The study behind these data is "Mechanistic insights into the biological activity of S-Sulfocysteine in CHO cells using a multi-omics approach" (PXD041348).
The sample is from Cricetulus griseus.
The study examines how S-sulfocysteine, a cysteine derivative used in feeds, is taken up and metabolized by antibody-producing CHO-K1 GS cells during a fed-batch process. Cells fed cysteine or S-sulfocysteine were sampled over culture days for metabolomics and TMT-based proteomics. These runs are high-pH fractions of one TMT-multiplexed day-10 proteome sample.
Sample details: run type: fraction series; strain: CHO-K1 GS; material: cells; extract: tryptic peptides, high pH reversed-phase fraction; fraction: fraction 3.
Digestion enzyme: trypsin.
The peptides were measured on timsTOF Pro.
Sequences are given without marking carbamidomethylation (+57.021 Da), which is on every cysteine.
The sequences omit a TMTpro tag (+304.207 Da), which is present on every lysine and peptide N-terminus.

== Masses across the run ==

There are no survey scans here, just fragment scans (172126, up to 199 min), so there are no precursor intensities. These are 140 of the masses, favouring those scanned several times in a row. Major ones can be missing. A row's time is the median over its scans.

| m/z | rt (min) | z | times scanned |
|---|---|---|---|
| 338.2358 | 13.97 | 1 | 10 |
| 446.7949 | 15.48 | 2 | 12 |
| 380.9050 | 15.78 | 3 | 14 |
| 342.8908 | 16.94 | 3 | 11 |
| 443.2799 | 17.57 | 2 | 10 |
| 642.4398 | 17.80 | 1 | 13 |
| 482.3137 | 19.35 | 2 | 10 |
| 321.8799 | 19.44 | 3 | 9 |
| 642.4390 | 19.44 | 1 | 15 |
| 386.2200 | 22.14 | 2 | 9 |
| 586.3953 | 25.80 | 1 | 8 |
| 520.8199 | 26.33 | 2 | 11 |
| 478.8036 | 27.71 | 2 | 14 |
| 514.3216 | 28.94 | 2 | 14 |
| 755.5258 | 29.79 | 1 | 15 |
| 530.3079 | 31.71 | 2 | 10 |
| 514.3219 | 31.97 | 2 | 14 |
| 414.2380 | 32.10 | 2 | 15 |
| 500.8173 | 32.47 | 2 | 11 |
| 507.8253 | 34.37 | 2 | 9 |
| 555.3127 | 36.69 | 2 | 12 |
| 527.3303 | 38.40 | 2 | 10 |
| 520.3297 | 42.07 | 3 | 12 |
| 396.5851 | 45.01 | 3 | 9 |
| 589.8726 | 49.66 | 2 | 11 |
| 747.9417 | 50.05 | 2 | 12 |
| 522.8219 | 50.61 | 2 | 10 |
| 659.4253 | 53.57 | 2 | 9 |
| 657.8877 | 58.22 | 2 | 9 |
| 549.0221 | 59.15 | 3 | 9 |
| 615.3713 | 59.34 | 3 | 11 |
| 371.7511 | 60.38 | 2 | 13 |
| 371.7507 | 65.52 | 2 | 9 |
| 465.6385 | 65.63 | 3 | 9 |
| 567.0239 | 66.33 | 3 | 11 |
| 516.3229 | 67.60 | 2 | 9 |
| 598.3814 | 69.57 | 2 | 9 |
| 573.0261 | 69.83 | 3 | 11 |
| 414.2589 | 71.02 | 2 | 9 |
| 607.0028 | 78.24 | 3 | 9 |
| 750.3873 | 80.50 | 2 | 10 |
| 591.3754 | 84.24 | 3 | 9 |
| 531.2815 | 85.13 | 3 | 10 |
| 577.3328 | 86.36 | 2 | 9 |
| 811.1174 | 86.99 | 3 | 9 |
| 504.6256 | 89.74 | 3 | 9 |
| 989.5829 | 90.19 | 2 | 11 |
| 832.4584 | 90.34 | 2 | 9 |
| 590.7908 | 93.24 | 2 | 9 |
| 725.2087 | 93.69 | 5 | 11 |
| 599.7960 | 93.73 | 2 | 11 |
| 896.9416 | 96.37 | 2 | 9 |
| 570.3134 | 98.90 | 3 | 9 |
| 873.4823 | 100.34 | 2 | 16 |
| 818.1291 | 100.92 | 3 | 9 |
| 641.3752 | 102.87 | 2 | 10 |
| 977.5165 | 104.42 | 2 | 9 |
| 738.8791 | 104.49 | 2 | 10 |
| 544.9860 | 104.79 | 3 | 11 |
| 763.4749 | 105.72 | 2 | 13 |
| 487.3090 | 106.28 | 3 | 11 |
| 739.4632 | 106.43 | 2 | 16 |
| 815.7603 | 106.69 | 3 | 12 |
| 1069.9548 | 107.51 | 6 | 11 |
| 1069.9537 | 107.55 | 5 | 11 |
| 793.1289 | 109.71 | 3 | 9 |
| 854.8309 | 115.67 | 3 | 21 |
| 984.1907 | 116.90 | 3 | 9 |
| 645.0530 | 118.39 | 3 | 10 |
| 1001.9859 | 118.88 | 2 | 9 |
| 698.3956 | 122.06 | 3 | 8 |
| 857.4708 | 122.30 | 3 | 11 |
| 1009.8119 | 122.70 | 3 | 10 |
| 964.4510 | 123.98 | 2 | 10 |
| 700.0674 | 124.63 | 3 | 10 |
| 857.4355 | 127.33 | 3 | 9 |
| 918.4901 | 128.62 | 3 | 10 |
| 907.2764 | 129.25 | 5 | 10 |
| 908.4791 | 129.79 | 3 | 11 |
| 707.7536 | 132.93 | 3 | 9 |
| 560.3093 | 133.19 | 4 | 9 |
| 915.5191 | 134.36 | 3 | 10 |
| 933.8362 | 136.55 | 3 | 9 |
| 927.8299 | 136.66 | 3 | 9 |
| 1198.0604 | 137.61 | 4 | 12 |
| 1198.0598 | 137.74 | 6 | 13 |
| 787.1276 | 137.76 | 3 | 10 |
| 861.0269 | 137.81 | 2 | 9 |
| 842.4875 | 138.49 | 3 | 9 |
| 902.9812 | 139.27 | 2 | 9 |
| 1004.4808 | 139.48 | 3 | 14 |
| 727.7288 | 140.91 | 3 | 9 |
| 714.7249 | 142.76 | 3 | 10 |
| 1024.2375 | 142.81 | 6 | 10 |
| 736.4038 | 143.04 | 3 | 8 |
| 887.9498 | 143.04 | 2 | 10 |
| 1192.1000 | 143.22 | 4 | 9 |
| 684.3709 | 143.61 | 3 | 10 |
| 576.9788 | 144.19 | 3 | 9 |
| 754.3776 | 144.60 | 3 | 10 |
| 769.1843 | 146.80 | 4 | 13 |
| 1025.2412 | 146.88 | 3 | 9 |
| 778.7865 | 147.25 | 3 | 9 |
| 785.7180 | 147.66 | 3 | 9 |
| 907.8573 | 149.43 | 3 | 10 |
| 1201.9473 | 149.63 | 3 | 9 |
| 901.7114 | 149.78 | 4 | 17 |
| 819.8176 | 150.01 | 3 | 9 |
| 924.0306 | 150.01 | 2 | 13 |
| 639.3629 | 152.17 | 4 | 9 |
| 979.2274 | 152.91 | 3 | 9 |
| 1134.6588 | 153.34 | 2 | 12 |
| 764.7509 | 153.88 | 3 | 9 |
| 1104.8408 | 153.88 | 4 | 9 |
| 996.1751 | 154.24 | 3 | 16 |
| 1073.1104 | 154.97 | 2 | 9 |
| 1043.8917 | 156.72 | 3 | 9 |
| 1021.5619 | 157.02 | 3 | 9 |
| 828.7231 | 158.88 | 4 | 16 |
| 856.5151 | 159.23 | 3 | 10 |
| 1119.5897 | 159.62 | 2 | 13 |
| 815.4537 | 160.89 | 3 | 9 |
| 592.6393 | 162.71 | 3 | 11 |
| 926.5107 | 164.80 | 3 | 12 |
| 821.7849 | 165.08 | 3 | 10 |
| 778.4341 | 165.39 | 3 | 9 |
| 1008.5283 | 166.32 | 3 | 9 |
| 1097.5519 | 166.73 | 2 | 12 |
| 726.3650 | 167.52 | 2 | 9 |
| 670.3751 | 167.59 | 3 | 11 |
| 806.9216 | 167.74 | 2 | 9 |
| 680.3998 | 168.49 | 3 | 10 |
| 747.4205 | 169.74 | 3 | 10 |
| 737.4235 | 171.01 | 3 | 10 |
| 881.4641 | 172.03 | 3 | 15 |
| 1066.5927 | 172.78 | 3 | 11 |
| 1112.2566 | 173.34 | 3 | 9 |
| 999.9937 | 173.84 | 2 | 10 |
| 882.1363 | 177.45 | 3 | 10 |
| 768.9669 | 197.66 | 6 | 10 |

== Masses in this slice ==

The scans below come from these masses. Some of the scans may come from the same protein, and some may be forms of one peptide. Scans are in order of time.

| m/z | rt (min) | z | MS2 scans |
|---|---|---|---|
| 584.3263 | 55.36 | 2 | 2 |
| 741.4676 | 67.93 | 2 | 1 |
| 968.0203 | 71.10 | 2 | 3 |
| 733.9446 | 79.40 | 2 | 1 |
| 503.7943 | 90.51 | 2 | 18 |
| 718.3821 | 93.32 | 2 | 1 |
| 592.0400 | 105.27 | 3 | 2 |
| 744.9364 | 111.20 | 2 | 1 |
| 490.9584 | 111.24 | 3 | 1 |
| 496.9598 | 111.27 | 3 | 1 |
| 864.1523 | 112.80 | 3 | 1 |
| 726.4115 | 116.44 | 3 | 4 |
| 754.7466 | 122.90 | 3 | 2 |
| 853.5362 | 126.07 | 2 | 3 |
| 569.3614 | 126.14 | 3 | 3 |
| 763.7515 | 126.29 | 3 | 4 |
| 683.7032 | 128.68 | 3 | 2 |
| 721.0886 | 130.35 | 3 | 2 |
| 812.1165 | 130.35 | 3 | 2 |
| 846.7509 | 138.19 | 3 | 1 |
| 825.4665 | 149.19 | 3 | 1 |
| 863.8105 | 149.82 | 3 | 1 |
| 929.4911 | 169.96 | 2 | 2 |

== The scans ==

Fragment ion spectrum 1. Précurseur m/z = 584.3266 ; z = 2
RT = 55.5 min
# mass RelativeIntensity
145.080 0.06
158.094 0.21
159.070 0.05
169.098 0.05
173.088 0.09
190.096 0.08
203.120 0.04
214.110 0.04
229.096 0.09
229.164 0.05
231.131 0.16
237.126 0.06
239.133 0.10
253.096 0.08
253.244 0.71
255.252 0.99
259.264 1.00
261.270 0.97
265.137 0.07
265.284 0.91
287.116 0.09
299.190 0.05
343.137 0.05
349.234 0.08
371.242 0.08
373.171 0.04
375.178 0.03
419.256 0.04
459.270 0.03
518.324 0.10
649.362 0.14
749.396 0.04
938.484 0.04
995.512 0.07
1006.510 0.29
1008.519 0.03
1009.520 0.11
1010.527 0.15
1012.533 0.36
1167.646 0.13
Ions assigned: 749.396 (y7); 419.256 (b1 +N); 518.324 (b2 +V); 649.362 (b3 +M); 158.094 (y1-17); 1167.646 (parent)
Top candidate: NVMVSTGR (highly likely, 90%)

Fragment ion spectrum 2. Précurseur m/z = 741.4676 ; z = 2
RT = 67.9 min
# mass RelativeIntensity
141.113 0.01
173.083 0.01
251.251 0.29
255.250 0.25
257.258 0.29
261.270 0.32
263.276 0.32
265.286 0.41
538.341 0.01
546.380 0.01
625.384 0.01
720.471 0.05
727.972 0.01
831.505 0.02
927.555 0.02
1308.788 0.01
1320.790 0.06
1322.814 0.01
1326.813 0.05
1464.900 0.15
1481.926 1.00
Ions assigned: none made
Top candidate: none found

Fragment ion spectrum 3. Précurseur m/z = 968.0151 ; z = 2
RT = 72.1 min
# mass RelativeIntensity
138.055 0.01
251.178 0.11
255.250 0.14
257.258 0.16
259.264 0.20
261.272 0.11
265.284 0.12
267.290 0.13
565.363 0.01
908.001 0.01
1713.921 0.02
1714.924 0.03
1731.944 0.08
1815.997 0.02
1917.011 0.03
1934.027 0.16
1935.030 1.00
Ions assigned: none made
Top candidate: no confident match

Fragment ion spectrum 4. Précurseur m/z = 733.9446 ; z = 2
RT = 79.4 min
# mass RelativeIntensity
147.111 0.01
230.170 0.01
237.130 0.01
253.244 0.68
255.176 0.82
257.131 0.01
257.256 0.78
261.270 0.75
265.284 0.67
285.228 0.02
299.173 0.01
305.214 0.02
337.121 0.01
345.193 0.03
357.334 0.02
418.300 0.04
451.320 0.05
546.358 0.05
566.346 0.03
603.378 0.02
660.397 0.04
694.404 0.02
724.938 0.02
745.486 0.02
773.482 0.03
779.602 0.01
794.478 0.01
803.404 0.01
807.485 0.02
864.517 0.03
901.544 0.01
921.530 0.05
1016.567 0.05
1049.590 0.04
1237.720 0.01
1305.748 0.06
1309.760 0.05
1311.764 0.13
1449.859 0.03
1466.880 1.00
Ions assigned: 451.320 (y1 +K); 566.346 (y2 +D); 694.404 (y3 +Q); 807.485 (y4 +L); 864.517 (y5 +G); 921.530 (y6 +G); 1049.590 (y7 +Q); 418.300 (b1 +L); 546.358 (b2 +Q); 603.378 (b3 +G); 660.397 (b4 +G); 773.482 (b5 +L); 901.544 (b6 +Q); 1016.567 (b7 +D); 745.486 (a5); 724.938 (parent-18(2+)); 1466.880 (parent); 305.214 (cleaved tag)
Top candidate: LQGGLQDK (highly likely, 90%)

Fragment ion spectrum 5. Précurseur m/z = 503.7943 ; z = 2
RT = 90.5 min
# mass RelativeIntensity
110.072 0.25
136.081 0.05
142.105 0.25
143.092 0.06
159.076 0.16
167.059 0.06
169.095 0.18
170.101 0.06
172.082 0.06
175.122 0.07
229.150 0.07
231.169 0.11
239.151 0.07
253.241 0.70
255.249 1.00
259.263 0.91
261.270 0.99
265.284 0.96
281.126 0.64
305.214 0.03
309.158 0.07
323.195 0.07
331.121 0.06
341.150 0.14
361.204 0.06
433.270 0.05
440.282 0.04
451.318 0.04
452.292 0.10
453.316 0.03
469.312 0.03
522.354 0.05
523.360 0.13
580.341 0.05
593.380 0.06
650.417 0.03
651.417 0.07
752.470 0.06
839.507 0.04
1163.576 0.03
Ions assigned: none made
Top candidate: unknown

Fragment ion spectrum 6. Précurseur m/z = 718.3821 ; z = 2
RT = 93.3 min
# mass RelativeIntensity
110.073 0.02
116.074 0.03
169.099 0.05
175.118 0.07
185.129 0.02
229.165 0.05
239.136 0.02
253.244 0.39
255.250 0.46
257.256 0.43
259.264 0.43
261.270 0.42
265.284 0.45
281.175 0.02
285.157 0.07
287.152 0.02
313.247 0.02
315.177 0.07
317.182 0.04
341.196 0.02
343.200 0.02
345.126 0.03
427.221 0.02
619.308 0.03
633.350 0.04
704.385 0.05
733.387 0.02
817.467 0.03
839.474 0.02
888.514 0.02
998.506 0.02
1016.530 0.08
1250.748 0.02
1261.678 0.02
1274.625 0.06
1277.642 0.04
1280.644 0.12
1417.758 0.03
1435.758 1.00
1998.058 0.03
Ions assigned: 175.118 (y1 +R); 619.308 (y6); 1016.530 (y11); 633.350 (b4); 704.385 (b5 +A); 817.467 (b6 +L); 888.514 (b7 +A); 1261.678 (b11); 1435.758 (parent)
Top candidate: DAAAALAAMNGR (highly likely, 90%)

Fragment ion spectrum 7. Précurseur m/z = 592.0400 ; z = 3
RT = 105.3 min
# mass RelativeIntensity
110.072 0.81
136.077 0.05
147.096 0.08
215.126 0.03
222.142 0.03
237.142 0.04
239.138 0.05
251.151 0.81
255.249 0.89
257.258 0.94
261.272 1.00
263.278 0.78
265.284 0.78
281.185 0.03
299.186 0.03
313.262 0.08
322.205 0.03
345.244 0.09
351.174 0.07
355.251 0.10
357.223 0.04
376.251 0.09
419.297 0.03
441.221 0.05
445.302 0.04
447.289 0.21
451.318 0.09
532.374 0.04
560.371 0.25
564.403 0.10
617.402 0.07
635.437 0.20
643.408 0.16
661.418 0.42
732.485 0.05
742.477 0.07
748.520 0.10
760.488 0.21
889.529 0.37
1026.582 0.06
Ions assigned: 451.318 (y1 +K); 564.403 (y2 +I); 635.437 (y3 +A); 748.520 (y4 +L); 376.251 (b1 +A); 447.289 (b2 +A); 560.371 (b3 +I); 661.418 (b4 +T); 760.488 (b5 +V); 889.529 (b6 +E); 1026.582 (b7 +H); 643.408 (b4-18); 742.477 (b5-18); 419.297 (a2); 532.374 (a3); 110.072 (immonium H)
Top candidate: AAITVEHLAIK (almost certain, 99%)

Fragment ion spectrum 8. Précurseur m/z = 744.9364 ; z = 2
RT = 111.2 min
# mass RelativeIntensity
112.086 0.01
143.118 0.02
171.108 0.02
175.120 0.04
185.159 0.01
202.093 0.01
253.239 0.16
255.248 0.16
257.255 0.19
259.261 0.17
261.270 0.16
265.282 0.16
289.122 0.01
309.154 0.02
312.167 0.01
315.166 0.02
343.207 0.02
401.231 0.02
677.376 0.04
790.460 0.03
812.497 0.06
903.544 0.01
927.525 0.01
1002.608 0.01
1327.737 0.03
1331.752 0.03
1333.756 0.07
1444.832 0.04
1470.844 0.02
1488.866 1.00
Ions assigned: 175.120 (y1 +R); 812.497 (y8); 927.525 (y9 +D); 677.376 (b4); 790.460 (b5 +I); 903.544 (b6 +L); 1002.608 (b7 +V); 312.167 (y3-17); 1488.866 (parent); 112.086 (immonium R-17)
Top candidate: SGIDILVGTPGR (highly likely, 90%)

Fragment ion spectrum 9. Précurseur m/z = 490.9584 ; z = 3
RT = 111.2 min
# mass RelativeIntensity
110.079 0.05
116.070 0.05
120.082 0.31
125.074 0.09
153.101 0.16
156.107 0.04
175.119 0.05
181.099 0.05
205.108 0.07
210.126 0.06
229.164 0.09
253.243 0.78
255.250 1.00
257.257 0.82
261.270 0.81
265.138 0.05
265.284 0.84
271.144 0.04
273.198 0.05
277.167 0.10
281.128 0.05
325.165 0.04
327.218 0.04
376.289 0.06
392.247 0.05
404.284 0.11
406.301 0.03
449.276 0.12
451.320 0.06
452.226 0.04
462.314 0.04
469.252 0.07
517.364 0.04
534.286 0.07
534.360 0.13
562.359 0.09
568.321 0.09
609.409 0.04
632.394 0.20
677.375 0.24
Ions assigned: 175.119 (y1 +R); 469.252 (y5); 568.321 (y6 +V); 392.247 (b1 +S); 677.375 (b4 +GID); 452.226 (y5-17); 534.360 (a3)
Top candidate: SGIDILVGT(-h2o)PGR (less likely, 35%) or another sequence or form (more likely than not, 65%)

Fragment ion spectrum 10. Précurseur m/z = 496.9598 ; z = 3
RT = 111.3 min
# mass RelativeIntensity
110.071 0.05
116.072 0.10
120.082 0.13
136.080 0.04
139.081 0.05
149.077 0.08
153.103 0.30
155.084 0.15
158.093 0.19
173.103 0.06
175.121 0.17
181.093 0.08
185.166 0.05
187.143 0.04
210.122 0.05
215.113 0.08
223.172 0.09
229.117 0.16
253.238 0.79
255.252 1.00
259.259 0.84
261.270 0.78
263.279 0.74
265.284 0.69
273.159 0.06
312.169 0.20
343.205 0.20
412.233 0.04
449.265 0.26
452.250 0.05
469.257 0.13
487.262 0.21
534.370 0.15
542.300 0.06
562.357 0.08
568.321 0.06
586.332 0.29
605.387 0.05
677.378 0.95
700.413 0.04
Ions assigned: 175.121 (y1 +R); 487.262 (y5); 586.332 (y6 +V); 449.265 (b2 +SG); 562.357 (b3 +I); 677.378 (b4 +D); 158.093 (y1-17); 215.113 (y2-17); 312.169 (y3-17); 412.233 (y4-18); 469.257 (y5-18); 568.321 (y6-18)
Top candidate: SGIDILVGTPGR (almost certain, 99%)

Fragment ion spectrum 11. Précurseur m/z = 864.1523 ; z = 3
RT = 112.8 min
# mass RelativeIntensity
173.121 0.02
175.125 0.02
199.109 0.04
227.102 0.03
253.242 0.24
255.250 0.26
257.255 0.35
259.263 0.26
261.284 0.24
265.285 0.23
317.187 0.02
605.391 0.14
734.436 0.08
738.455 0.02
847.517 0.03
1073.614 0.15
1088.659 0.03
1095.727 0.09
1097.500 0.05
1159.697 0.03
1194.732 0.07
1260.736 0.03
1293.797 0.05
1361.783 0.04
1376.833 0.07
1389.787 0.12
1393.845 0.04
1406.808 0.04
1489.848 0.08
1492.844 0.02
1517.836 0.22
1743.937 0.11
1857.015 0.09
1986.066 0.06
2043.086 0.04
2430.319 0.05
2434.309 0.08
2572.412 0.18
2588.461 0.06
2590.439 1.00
Ions assigned: 605.391 (y3 +GPK); 734.436 (y4 +E); 847.517 (y5 +L); 1073.614 (y7 +PE); 1088.659 (b6); 1159.697 (b7 +A); 1260.736 (b8 +T); 1389.787 (b9 +E); 1517.836 (b10 +Q); 1743.937 (b12 +PE); 1857.015 (b13 +L); 1986.066 (b14 +E); 2043.086 (b15 +G); 1361.783 (a9); 1489.848 (a10); 2590.439 (parent)
Top candidate: RWQLTVATEQPELEGPK (almost certain, 99%)

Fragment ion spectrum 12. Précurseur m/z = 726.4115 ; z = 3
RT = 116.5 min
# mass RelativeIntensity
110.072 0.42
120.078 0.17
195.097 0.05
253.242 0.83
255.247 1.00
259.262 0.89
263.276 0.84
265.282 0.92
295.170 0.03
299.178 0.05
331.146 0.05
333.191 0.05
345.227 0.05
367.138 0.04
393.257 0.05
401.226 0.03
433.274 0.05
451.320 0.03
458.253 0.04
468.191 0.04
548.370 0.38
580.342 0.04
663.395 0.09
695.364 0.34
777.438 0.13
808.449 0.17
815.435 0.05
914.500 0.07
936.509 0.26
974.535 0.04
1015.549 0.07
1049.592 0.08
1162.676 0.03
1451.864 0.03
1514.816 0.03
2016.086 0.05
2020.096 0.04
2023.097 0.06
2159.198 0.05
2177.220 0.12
Ions assigned: 451.320 (y1 +K); 548.370 (y2 +P); 663.395 (y3 +D); 777.438 (y4 +N); 914.500 (y5 +H); 1015.549 (y6 +T); 433.274 (b1 +Q); 580.342 (b2 +F); 695.364 (b3 +D); 808.449 (b4 +I); 936.509 (b5 +Q); 1049.592 (b6 +L); 1162.676 (b7 +L); 1514.816 (b10 +THN); 815.435 (b11(2+) +D); 2177.220 (parent); 367.138 (internal HND); 110.072 (immonium H); 120.078 (immonium F)
Top candidate: QFDIQLLTHNDPK (almost certain, 99%)

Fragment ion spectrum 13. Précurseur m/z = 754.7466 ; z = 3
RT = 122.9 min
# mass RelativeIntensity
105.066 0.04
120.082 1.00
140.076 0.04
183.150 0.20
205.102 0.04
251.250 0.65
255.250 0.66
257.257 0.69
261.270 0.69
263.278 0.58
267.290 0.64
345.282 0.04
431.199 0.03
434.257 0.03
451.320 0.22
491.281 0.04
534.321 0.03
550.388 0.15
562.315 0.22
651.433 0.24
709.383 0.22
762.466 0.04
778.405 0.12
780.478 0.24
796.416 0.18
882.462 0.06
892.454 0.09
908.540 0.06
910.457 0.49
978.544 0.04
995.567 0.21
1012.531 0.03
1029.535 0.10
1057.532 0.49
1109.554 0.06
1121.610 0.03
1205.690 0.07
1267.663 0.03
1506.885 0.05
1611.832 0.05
Ions assigned: 451.320 (y1 +K); 550.388 (y2 +V); 651.433 (y3 +T); 780.478 (y4 +E); 908.540 (y5 +Q); 995.567 (y6 +S); 434.257 (b1 +E); 491.281 (b2 +G); 562.315 (b3 +A); 709.383 (b4 +F); 796.416 (b5 +S); 910.457 (b6 +N); 1057.532 (b7 +F); 1267.663 (b9 +PI); 762.466 (y4-18); 978.544 (y6-17); 778.405 (b5-18); 892.454 (b6-18); 534.321 (a3); 882.462 (a6); 1029.535 (a7); 120.082 (immonium F)
Top candidate: EGAFSNFPISQETVK (almost certain, 99%)

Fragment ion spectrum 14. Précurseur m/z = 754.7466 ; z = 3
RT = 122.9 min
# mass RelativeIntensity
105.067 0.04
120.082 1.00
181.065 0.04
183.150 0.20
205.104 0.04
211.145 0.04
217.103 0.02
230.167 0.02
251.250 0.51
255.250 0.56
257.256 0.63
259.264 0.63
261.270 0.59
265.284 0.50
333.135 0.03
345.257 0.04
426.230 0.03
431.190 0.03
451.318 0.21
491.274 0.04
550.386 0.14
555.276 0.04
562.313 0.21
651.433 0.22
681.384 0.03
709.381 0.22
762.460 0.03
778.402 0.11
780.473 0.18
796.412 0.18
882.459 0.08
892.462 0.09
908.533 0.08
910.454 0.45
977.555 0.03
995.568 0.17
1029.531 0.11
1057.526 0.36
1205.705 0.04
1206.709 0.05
Same precursor as scan 13 and at about the same time. Recurring here: that scan's b6, b7, y1, y2, y3, y4, y5 and y6.
Ions assigned: 451.318 (y1 +K); 550.386 (y2 +V); 651.433 (y3 +T); 780.473 (y4 +E); 908.533 (y5 +Q); 995.568 (y6 +S); 1205.705 (y8 +PI); 491.274 (b2 +EG); 562.313 (b3 +A); 709.381 (b4 +F); 796.412 (b5 +S); 910.454 (b6 +N); 1057.526 (b7 +F); 762.460 (y4-18); 977.555 (y6-18); 778.402 (b5-18); 681.384 (a4); 882.459 (a6); 1029.531 (a7); 183.150 (internal PI-28); 211.145 (internal PI); 426.230 (internal PISQ); 555.276 (internal PISQE); 120.082 (immonium F); 1206.709 (y8 13C)
Top candidate: EGAFSNFPISQETVK (almost certain, 99%)

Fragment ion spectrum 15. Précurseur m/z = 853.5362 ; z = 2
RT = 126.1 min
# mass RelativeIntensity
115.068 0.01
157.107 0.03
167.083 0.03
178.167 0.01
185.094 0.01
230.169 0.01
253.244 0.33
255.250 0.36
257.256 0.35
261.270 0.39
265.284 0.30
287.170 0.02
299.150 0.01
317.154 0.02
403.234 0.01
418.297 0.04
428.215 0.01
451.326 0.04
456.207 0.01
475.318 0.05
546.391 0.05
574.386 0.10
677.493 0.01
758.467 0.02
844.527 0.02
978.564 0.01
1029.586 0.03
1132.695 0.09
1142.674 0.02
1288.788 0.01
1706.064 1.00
Ions assigned: 451.326 (y1 +K); 677.493 (y3 +II); 1132.695 (y8); 1288.788 (y10 +GV); 418.297 (b1 +I); 475.318 (b2 +G); 574.386 (b3 +V); 758.467 (b5 +PS); 1029.586 (b8 +AAE); 1142.674 (b9 +I); 546.391 (a3); 844.527 (parent-18(2+)); 1706.064 (parent)
Top candidate: IGVPSAAEIIK (highly likely, 90%)

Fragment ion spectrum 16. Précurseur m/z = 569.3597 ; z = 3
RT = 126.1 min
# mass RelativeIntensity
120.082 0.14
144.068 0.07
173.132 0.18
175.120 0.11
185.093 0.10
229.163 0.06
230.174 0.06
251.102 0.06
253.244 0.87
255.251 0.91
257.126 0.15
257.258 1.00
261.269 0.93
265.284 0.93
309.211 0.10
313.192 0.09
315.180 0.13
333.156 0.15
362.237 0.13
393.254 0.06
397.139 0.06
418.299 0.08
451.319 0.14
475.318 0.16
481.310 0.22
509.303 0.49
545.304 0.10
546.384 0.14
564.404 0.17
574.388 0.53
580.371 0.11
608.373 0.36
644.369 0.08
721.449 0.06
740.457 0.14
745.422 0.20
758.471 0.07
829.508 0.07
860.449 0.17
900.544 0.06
The same neutral mass as scan 15, at another charge and at about the same time. Shared peaks include scan 15's b1, b2, b3, b5 and y1.
Ions assigned: 451.319 (y1 +K); 564.404 (y2 +I); 418.299 (b1 +I); 475.318 (b2 +G); 574.388 (b3 +V); 758.471 (b5 +PS); 829.508 (b6 +A); 900.544 (b7 +A); 740.457 (b5-18)
Top candidate: IGVPSAAEIIK (almost certain, 99%)

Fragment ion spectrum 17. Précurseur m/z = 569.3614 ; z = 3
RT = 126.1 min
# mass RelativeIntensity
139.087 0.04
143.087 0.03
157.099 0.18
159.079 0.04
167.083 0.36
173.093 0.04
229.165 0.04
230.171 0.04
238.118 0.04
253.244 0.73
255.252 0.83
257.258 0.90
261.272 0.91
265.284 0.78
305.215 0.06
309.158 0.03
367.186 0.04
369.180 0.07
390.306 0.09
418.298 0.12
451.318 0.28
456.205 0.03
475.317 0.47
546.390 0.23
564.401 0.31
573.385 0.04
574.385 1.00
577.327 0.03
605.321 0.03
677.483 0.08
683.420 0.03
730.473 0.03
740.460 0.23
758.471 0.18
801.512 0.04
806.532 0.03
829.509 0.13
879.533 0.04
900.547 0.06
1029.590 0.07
The same neutral mass as scan 15, at another charge and at about the same time. Recurring here: that scan's b1, b2, b3, b5, b8, y1 and y3.
Ions assigned: 451.318 (y1 +K); 564.401 (y2 +I); 677.483 (y3 +I); 806.532 (y4 +E); 418.298 (b1 +I); 475.317 (b2 +G); 574.385 (b3 +V); 758.471 (b5 +PS); 829.509 (b6 +A); 900.547 (b7 +A); 1029.590 (b8 +E); 740.460 (b5-18); 390.306 (a1); 546.390 (a3); 730.473 (a5); 801.512 (a6); 456.205 (internal PSAAE); 305.215 (cleaved tag)
Top candidate: IGVPSAAEIIK (almost certain, 99%)

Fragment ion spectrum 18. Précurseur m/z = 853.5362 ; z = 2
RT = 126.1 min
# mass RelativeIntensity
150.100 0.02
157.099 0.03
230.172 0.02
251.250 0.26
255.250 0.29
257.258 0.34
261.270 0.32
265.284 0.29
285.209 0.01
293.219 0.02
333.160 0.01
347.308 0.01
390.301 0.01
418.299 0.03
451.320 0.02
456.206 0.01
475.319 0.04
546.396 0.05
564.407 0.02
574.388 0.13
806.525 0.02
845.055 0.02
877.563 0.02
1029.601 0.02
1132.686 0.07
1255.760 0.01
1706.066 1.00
The same precursor as scan 15 and at about the same time. The peaks in common include scan 15's b1, b2, b3, b8, y1 and y8.
Ions assigned: 451.320 (y1 +K); 564.407 (y2 +I); 806.525 (y4 +EI); 877.563 (y5 +A); 1132.686 (y8 +PSA); 418.299 (b1 +I); 475.319 (b2 +G); 574.388 (b3 +V); 1029.601 (b8); 1255.760 (b10 +II); 390.301 (a1); 546.396 (a3); 1706.066 (parent)
Top candidate: IGVPSAAEIIK (highly likely, 90%)

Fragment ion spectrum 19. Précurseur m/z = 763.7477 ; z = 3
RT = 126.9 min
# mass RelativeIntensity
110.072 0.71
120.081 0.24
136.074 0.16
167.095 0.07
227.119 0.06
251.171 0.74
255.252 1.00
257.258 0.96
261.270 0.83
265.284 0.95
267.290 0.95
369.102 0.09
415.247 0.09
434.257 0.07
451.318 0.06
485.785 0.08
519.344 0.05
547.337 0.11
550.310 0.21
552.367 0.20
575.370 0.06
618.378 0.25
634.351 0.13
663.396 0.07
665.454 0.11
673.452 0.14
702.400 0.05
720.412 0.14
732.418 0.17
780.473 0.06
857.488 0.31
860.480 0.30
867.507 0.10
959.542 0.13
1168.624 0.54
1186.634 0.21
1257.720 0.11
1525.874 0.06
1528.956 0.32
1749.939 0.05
Ions assigned: 451.318 (y1 +K); 552.367 (y2 +T); 665.454 (y3 +I); 780.473 (y4 +D); 867.507 (y5 +S); 434.257 (b1 +E); 547.337 (b2 +L); 618.378 (b3 +A); 732.418 (b4 +N); 860.480 (b5 +Q); 959.542 (b6 +V); 519.344 (a2); 120.081 (immonium F)
Top candidate: ELANQVSNDFSDITK (almost certain, 99%)

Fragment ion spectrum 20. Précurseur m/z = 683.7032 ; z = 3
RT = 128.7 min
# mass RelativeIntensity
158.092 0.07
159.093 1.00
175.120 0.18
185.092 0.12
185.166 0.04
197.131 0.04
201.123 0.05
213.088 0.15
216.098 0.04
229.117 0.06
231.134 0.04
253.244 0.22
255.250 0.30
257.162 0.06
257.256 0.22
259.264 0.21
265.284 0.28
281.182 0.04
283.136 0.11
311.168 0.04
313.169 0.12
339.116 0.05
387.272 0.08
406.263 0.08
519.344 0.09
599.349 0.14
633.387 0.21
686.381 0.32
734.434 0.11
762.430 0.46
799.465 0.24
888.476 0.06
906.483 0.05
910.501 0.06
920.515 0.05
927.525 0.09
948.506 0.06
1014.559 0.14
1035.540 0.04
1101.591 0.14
Ions assigned: 175.120 (y1 +R); 387.272 (y3 +LV); 599.349 (y5 +PD); 686.381 (y6 +S); 799.465 (y7 +I); 927.525 (y8 +Q); 1014.559 (y9 +S); 1101.591 (y10 +S); 406.263 (b1 +T); 519.344 (b2 +L); 633.387 (b3 +N); 762.430 (b4 +E); 948.506 (b5 +W); 1035.540 (b6 +S); 158.092 (y1-17); 257.162 (y2-17); 910.501 (y8-17); 734.434 (a4); 920.515 (a5); 185.092 (internal SP); 201.123 (internal IS); 213.088 (internal PD); 216.098 (internal SQ); 229.117 (internal DL); 159.093 (immonium W)
Top candidate: TLNEWSSQISPDLVR (almost certain, 99%)

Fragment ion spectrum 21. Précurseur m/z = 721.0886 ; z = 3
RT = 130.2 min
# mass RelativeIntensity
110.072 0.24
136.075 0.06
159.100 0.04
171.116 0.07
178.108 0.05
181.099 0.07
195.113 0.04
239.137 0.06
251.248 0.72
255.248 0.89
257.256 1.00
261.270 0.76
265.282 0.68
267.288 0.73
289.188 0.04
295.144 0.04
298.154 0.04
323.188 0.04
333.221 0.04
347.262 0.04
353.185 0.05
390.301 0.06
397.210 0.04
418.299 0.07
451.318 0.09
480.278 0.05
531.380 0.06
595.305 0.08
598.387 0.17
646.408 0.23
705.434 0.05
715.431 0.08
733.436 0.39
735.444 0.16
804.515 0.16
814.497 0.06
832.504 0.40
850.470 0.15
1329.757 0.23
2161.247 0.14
Ions assigned: 451.318 (y1 +K); 598.387 (y2 +F); 735.444 (y3 +H); 850.470 (y4 +D); 1329.757 (y9); 418.299 (b1 +L); 531.380 (b2 +L); 646.408 (b3 +D); 733.436 (b4 +S); 832.504 (b5 +V); 715.431 (b4-18); 814.497 (b5-18); 390.301 (a1); 804.515 (a5); 2161.247 (parent); 480.278 (internal PPTAI); 595.305 (internal PPTAID); 110.072 (immonium H)
Top candidate: LLDSVPPTAIDHFK (almost certain, 99%)

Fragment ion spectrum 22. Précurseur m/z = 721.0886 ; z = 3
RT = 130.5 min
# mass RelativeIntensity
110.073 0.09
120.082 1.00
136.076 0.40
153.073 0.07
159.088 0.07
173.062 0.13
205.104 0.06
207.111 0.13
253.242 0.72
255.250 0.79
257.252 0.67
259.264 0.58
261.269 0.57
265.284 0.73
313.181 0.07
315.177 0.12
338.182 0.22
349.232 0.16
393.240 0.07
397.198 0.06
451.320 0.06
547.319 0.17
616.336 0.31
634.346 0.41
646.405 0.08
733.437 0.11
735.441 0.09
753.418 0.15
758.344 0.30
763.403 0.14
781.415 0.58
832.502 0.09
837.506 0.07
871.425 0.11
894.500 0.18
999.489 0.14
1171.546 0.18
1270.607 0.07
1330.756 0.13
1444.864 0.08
The same precursor as scan 21 and at about the same time. Recurring here: that scan's b3, b4, b5, y1 and y3.
Ions assigned: 451.320 (y1 +K); 735.441 (y3 +HF); 646.405 (b3 +LLD); 733.437 (b4 +S); 832.502 (b5 +V); 110.073 (immonium H); 120.082 (immonium F)
Top candidate: LLDSVPPTAIDHFK (highly likely, 90%)
Likely interfering peptide: GGQSFIVGDQISFADYR/3 at m/z 722.04, with 338.182 (y2); 634.346 (b4); 758.344 (y6); 781.415 (b5); 871.425 (y7); 894.500 (b6); 999.489 (y8)

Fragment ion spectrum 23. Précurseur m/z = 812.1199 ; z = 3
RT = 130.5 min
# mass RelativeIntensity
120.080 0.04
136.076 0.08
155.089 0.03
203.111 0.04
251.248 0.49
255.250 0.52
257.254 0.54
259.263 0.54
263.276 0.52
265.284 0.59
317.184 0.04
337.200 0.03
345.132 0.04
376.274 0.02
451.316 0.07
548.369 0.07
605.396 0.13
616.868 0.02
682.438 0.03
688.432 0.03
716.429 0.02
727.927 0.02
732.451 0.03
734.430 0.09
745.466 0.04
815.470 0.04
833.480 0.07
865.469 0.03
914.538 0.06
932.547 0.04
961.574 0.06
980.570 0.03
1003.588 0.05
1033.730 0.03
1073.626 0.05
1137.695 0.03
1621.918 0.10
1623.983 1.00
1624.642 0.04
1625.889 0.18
Against scan 11, this peptide measures about 156.10 Da lighter. Shared peaks include that scan's y3, y4 and y7. Shifted by that mass: that scan's b6 to 932.547 (b5 here), b7 to 1003.588 (b6 here).
Ions assigned: 451.316 (y1 +K); 548.369 (y2 +P); 605.396 (y3 +G); 734.430 (y4 +E); 1073.626 (y7 +PEL); 732.451 (b3 +WQL); 833.480 (b4 +T); 932.547 (b5 +V); 1003.588 (b6 +A); 716.429 (y4-18); 815.470 (b4-18); 914.538 (b5-18)
Top candidate: WQLTVATEQPELEGPK (highly likely, 90%)

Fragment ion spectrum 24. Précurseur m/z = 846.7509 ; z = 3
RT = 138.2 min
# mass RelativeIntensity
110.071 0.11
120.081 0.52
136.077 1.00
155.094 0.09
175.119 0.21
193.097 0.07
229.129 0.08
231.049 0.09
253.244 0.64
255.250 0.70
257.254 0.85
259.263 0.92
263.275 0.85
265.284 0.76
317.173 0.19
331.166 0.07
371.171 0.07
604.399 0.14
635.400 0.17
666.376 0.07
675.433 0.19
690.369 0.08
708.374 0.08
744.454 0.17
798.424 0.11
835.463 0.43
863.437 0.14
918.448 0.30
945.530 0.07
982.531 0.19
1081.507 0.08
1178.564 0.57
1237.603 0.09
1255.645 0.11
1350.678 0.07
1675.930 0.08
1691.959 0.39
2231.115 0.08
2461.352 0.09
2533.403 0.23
Ions assigned: 175.119 (y1 +R); 918.448 (y8); 1081.507 (y9 +Y); 1178.564 (y10 +P); 604.399 (b3 +LSV); 675.433 (b4 +A); 835.463 (b5 +C); 982.531 (b6 +F); 120.081 (immonium F); 136.077 (immonium Y)
Top candidate: LSVACFYGGTPYGGQIDCIR (highly likely, 90%)

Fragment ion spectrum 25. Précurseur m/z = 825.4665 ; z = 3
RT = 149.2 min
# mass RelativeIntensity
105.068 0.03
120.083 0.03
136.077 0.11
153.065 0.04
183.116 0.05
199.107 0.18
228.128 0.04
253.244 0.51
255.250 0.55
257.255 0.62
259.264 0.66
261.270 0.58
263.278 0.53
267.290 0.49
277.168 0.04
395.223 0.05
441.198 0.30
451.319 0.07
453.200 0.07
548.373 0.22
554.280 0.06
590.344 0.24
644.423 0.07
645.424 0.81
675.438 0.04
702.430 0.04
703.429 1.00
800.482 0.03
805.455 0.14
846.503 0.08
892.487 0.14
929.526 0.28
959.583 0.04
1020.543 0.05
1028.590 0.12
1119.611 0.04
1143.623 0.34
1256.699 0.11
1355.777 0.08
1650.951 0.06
Ions assigned: 451.319 (y1 +K); 548.373 (y2 +P); 645.424 (y3 +P); 805.455 (y4 +C); 892.487 (y5 +S); 1020.543 (y6 +Q); 1119.611 (y7 +V); 590.344 (b3 +GLD); 703.429 (b4 +I); 800.482 (b5 +P); 929.526 (b6 +E); 1028.590 (b7 +V); 1143.623 (b8 +D); 1256.699 (b9 +L); 1355.777 (b10 +V); 675.438 (a4); 441.198 (internal PEVD); 554.280 (internal PEVDL)
Top candidate: GLDIPEVDLVVQSCPPK (almost certain, 99%)

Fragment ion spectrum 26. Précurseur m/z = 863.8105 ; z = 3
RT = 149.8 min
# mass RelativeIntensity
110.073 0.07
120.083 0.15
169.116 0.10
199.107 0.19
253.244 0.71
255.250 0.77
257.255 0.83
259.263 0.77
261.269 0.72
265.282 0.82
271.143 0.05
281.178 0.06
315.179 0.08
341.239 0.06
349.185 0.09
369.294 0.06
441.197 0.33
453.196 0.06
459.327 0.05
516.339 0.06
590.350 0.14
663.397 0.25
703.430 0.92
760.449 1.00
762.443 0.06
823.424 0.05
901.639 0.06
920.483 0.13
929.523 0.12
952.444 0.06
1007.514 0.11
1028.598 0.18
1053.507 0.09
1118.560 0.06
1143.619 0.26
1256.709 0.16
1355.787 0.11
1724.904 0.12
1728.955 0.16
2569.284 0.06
Compared with scan 25, this peptide measures about 115.03 Da heavier. Recurring here: scan 25's b3, b4, b6, b7, b8, b9 and b10. Shifted by that mass: that scan's y2 to 663.397 (y3 here), y3 to 760.449 (y4 here), y4 to 920.483 (y5 here), y5 to 1007.514 (y6 here).
Ions assigned: 663.397 (y3 +PKD); 760.449 (y4 +P); 920.483 (y5 +C); 1007.514 (y6 +S); 590.350 (b3 +GLD); 703.430 (b4 +I); 929.523 (b6 +PE); 1028.598 (b7 +V); 1143.619 (b8 +D); 1256.709 (b9 +L); 1355.787 (b10 +V); 1118.560 (y7-17); 441.197 (internal PEVD)
Top candidate: GLDIPEVDLVVQSCPPKD (almost certain, 99%)

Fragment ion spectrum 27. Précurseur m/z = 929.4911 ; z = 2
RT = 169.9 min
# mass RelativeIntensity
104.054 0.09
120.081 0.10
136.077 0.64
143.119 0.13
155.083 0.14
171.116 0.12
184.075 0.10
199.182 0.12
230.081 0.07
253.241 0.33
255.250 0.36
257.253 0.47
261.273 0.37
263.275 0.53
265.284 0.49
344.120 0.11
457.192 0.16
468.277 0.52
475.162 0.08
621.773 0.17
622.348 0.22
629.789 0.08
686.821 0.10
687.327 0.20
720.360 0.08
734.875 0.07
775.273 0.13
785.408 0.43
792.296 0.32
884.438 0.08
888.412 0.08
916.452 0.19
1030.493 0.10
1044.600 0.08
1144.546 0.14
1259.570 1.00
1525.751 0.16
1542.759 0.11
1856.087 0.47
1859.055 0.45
Ions assigned: 468.277 (b1 +Y); 622.348 (b3 +PG); 785.408 (b4 +Y); 916.452 (b5 +M); 1030.493 (b6 +N); 1144.546 (b7 +N); 1259.570 (b8 +D); 1542.759 (b11 +LIG); 1525.751 (b11-17); 344.120 (internal NND); 475.162 (internal MNND); 104.054 (immonium M); 136.077 (immonium Y)
Top candidate: YPGYMNNDLIGLIA (almost certain, 99%)

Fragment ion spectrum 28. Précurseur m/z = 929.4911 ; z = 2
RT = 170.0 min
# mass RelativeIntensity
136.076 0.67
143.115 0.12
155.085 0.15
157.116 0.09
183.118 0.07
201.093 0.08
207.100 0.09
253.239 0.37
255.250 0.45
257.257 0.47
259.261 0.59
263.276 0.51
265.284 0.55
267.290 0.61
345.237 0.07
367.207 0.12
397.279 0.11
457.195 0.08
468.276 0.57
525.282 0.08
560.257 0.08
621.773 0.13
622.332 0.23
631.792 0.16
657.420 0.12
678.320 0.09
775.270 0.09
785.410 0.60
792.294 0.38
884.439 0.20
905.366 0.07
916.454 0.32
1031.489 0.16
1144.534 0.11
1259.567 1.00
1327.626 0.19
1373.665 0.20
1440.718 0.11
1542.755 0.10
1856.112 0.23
The same precursor as scan 27 and at about the same time. Recurring here: scan 27's b1, b4, b5, b7, b8 and b11.
Ions assigned: 468.276 (b1 +Y); 785.410 (b4 +PGY); 916.454 (b5 +M); 1144.534 (b7 +NN); 1259.567 (b8 +D); 1542.755 (b11 +LIG); 1373.665 (y13-17); 397.279 (internal LIGL); 136.076 (immonium Y)
Top candidate: YPGYMNNDLIGLIA (more likely than not, 75%) or another sequence or form (less likely, 25%)

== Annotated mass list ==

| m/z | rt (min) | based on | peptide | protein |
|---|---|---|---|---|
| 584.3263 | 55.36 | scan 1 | NVMVSTGR | Tubg1 |
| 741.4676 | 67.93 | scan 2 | not assigned | - |
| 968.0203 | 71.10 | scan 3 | not assigned | - |
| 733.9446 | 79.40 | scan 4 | LQGGLQDK | Nucleolar RNA helicase 2 (A0A8C2MB35) |
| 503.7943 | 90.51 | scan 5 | not assigned | - |
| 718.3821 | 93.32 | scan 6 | DAAAALAAMNGR | Tial1 |
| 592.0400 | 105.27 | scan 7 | AAITVEHLAIK | Nucleolar RNA helicase 2 (A0A8C2MB35) |
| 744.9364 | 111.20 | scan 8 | SGIDILVGTPGR | Nucleolar RNA helicase 2 (A0A8C2MB35) |
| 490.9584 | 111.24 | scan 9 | SGIDILVGT(-h2o)PGR (only a guess) | Nucleolar RNA helicase 2 (A0A8C2MB35), if the peptide is right |
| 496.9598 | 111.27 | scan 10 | SGIDILVGTPGR | Nucleolar RNA helicase 2 (A0A8C2MB35) |
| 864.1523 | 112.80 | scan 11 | RWQLTVATEQPELEGPK | Nucleolar RNA helicase 2 (A0A8C2MB35) |
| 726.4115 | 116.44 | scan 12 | QFDIQLLTHNDPK | Gclm |
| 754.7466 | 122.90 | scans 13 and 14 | EGAFSNFPISQETVK | Nucleolar RNA helicase 2 (A0A8C2MB35) |
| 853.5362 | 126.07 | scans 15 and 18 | IGVPSAAEIIK | Nucleolar RNA helicase 2 (A0A8C2MB35) |
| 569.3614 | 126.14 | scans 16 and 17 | IGVPSAAEIIK | Nucleolar RNA helicase 2 (A0A8C2MB35) |
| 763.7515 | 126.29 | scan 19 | ELANQVSNDFSDITK | Nucleolar RNA helicase 2 (A0A8C2MB35) |
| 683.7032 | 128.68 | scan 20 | TLNEWSSQISPDLVR | Gclm |
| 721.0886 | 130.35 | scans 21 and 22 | LLDSVPPTAIDHFK | Nucleolar RNA helicase 2 (A0A8C2MB35) |
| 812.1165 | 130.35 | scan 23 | WQLTVATEQPELEGPK | Nucleolar RNA helicase 2 (A0A8C2MB35) |
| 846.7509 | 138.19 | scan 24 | LSVACFYGGTPYGGQIDCIR | Nucleolar RNA helicase 2 (A0A8C2MB35) |
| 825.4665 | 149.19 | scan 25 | GLDIPEVDLVVQSCPPK | Nucleolar RNA helicase 2 (A0A8C2MB35) |
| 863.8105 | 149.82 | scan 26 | GLDIPEVDLVVQSCPPKD | Nucleolar RNA helicase 2 (A0A8C2MB35) |
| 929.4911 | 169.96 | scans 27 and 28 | YPGYMNNDLIGLIA | Tubg1 |

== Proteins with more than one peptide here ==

- Scans 1 and 27: 2 peptides of Tubulin gamma chain (Tubg1, G3HLY0). These scans cover residues 245-258 and 302-309 of its 451 residues. Scan 28 may belong here too.
- Scans 4, 7, 8, 10, 11, 13, 14, 15, 16, 17, 18, 19, 21, 22, 23, 24, 25 and 26: 12 peptides of Nucleolar RNA helicase 2 (LOC100774208, A0A8C2MB35). These scans cover residues 180-194, 243-250, 266-280, 282-313, 402-412, 495-512, 558-568, 577-590 and 697-713 of its 772 residues. Scan 9 may belong here too.
- Scans 12 and 20: 2 peptides of Glutamate--cysteine ligase regulatory subunit (Gclm, A0A8C2LMV7). These scans cover residues 50-64 and 206-218 of its 274 residues.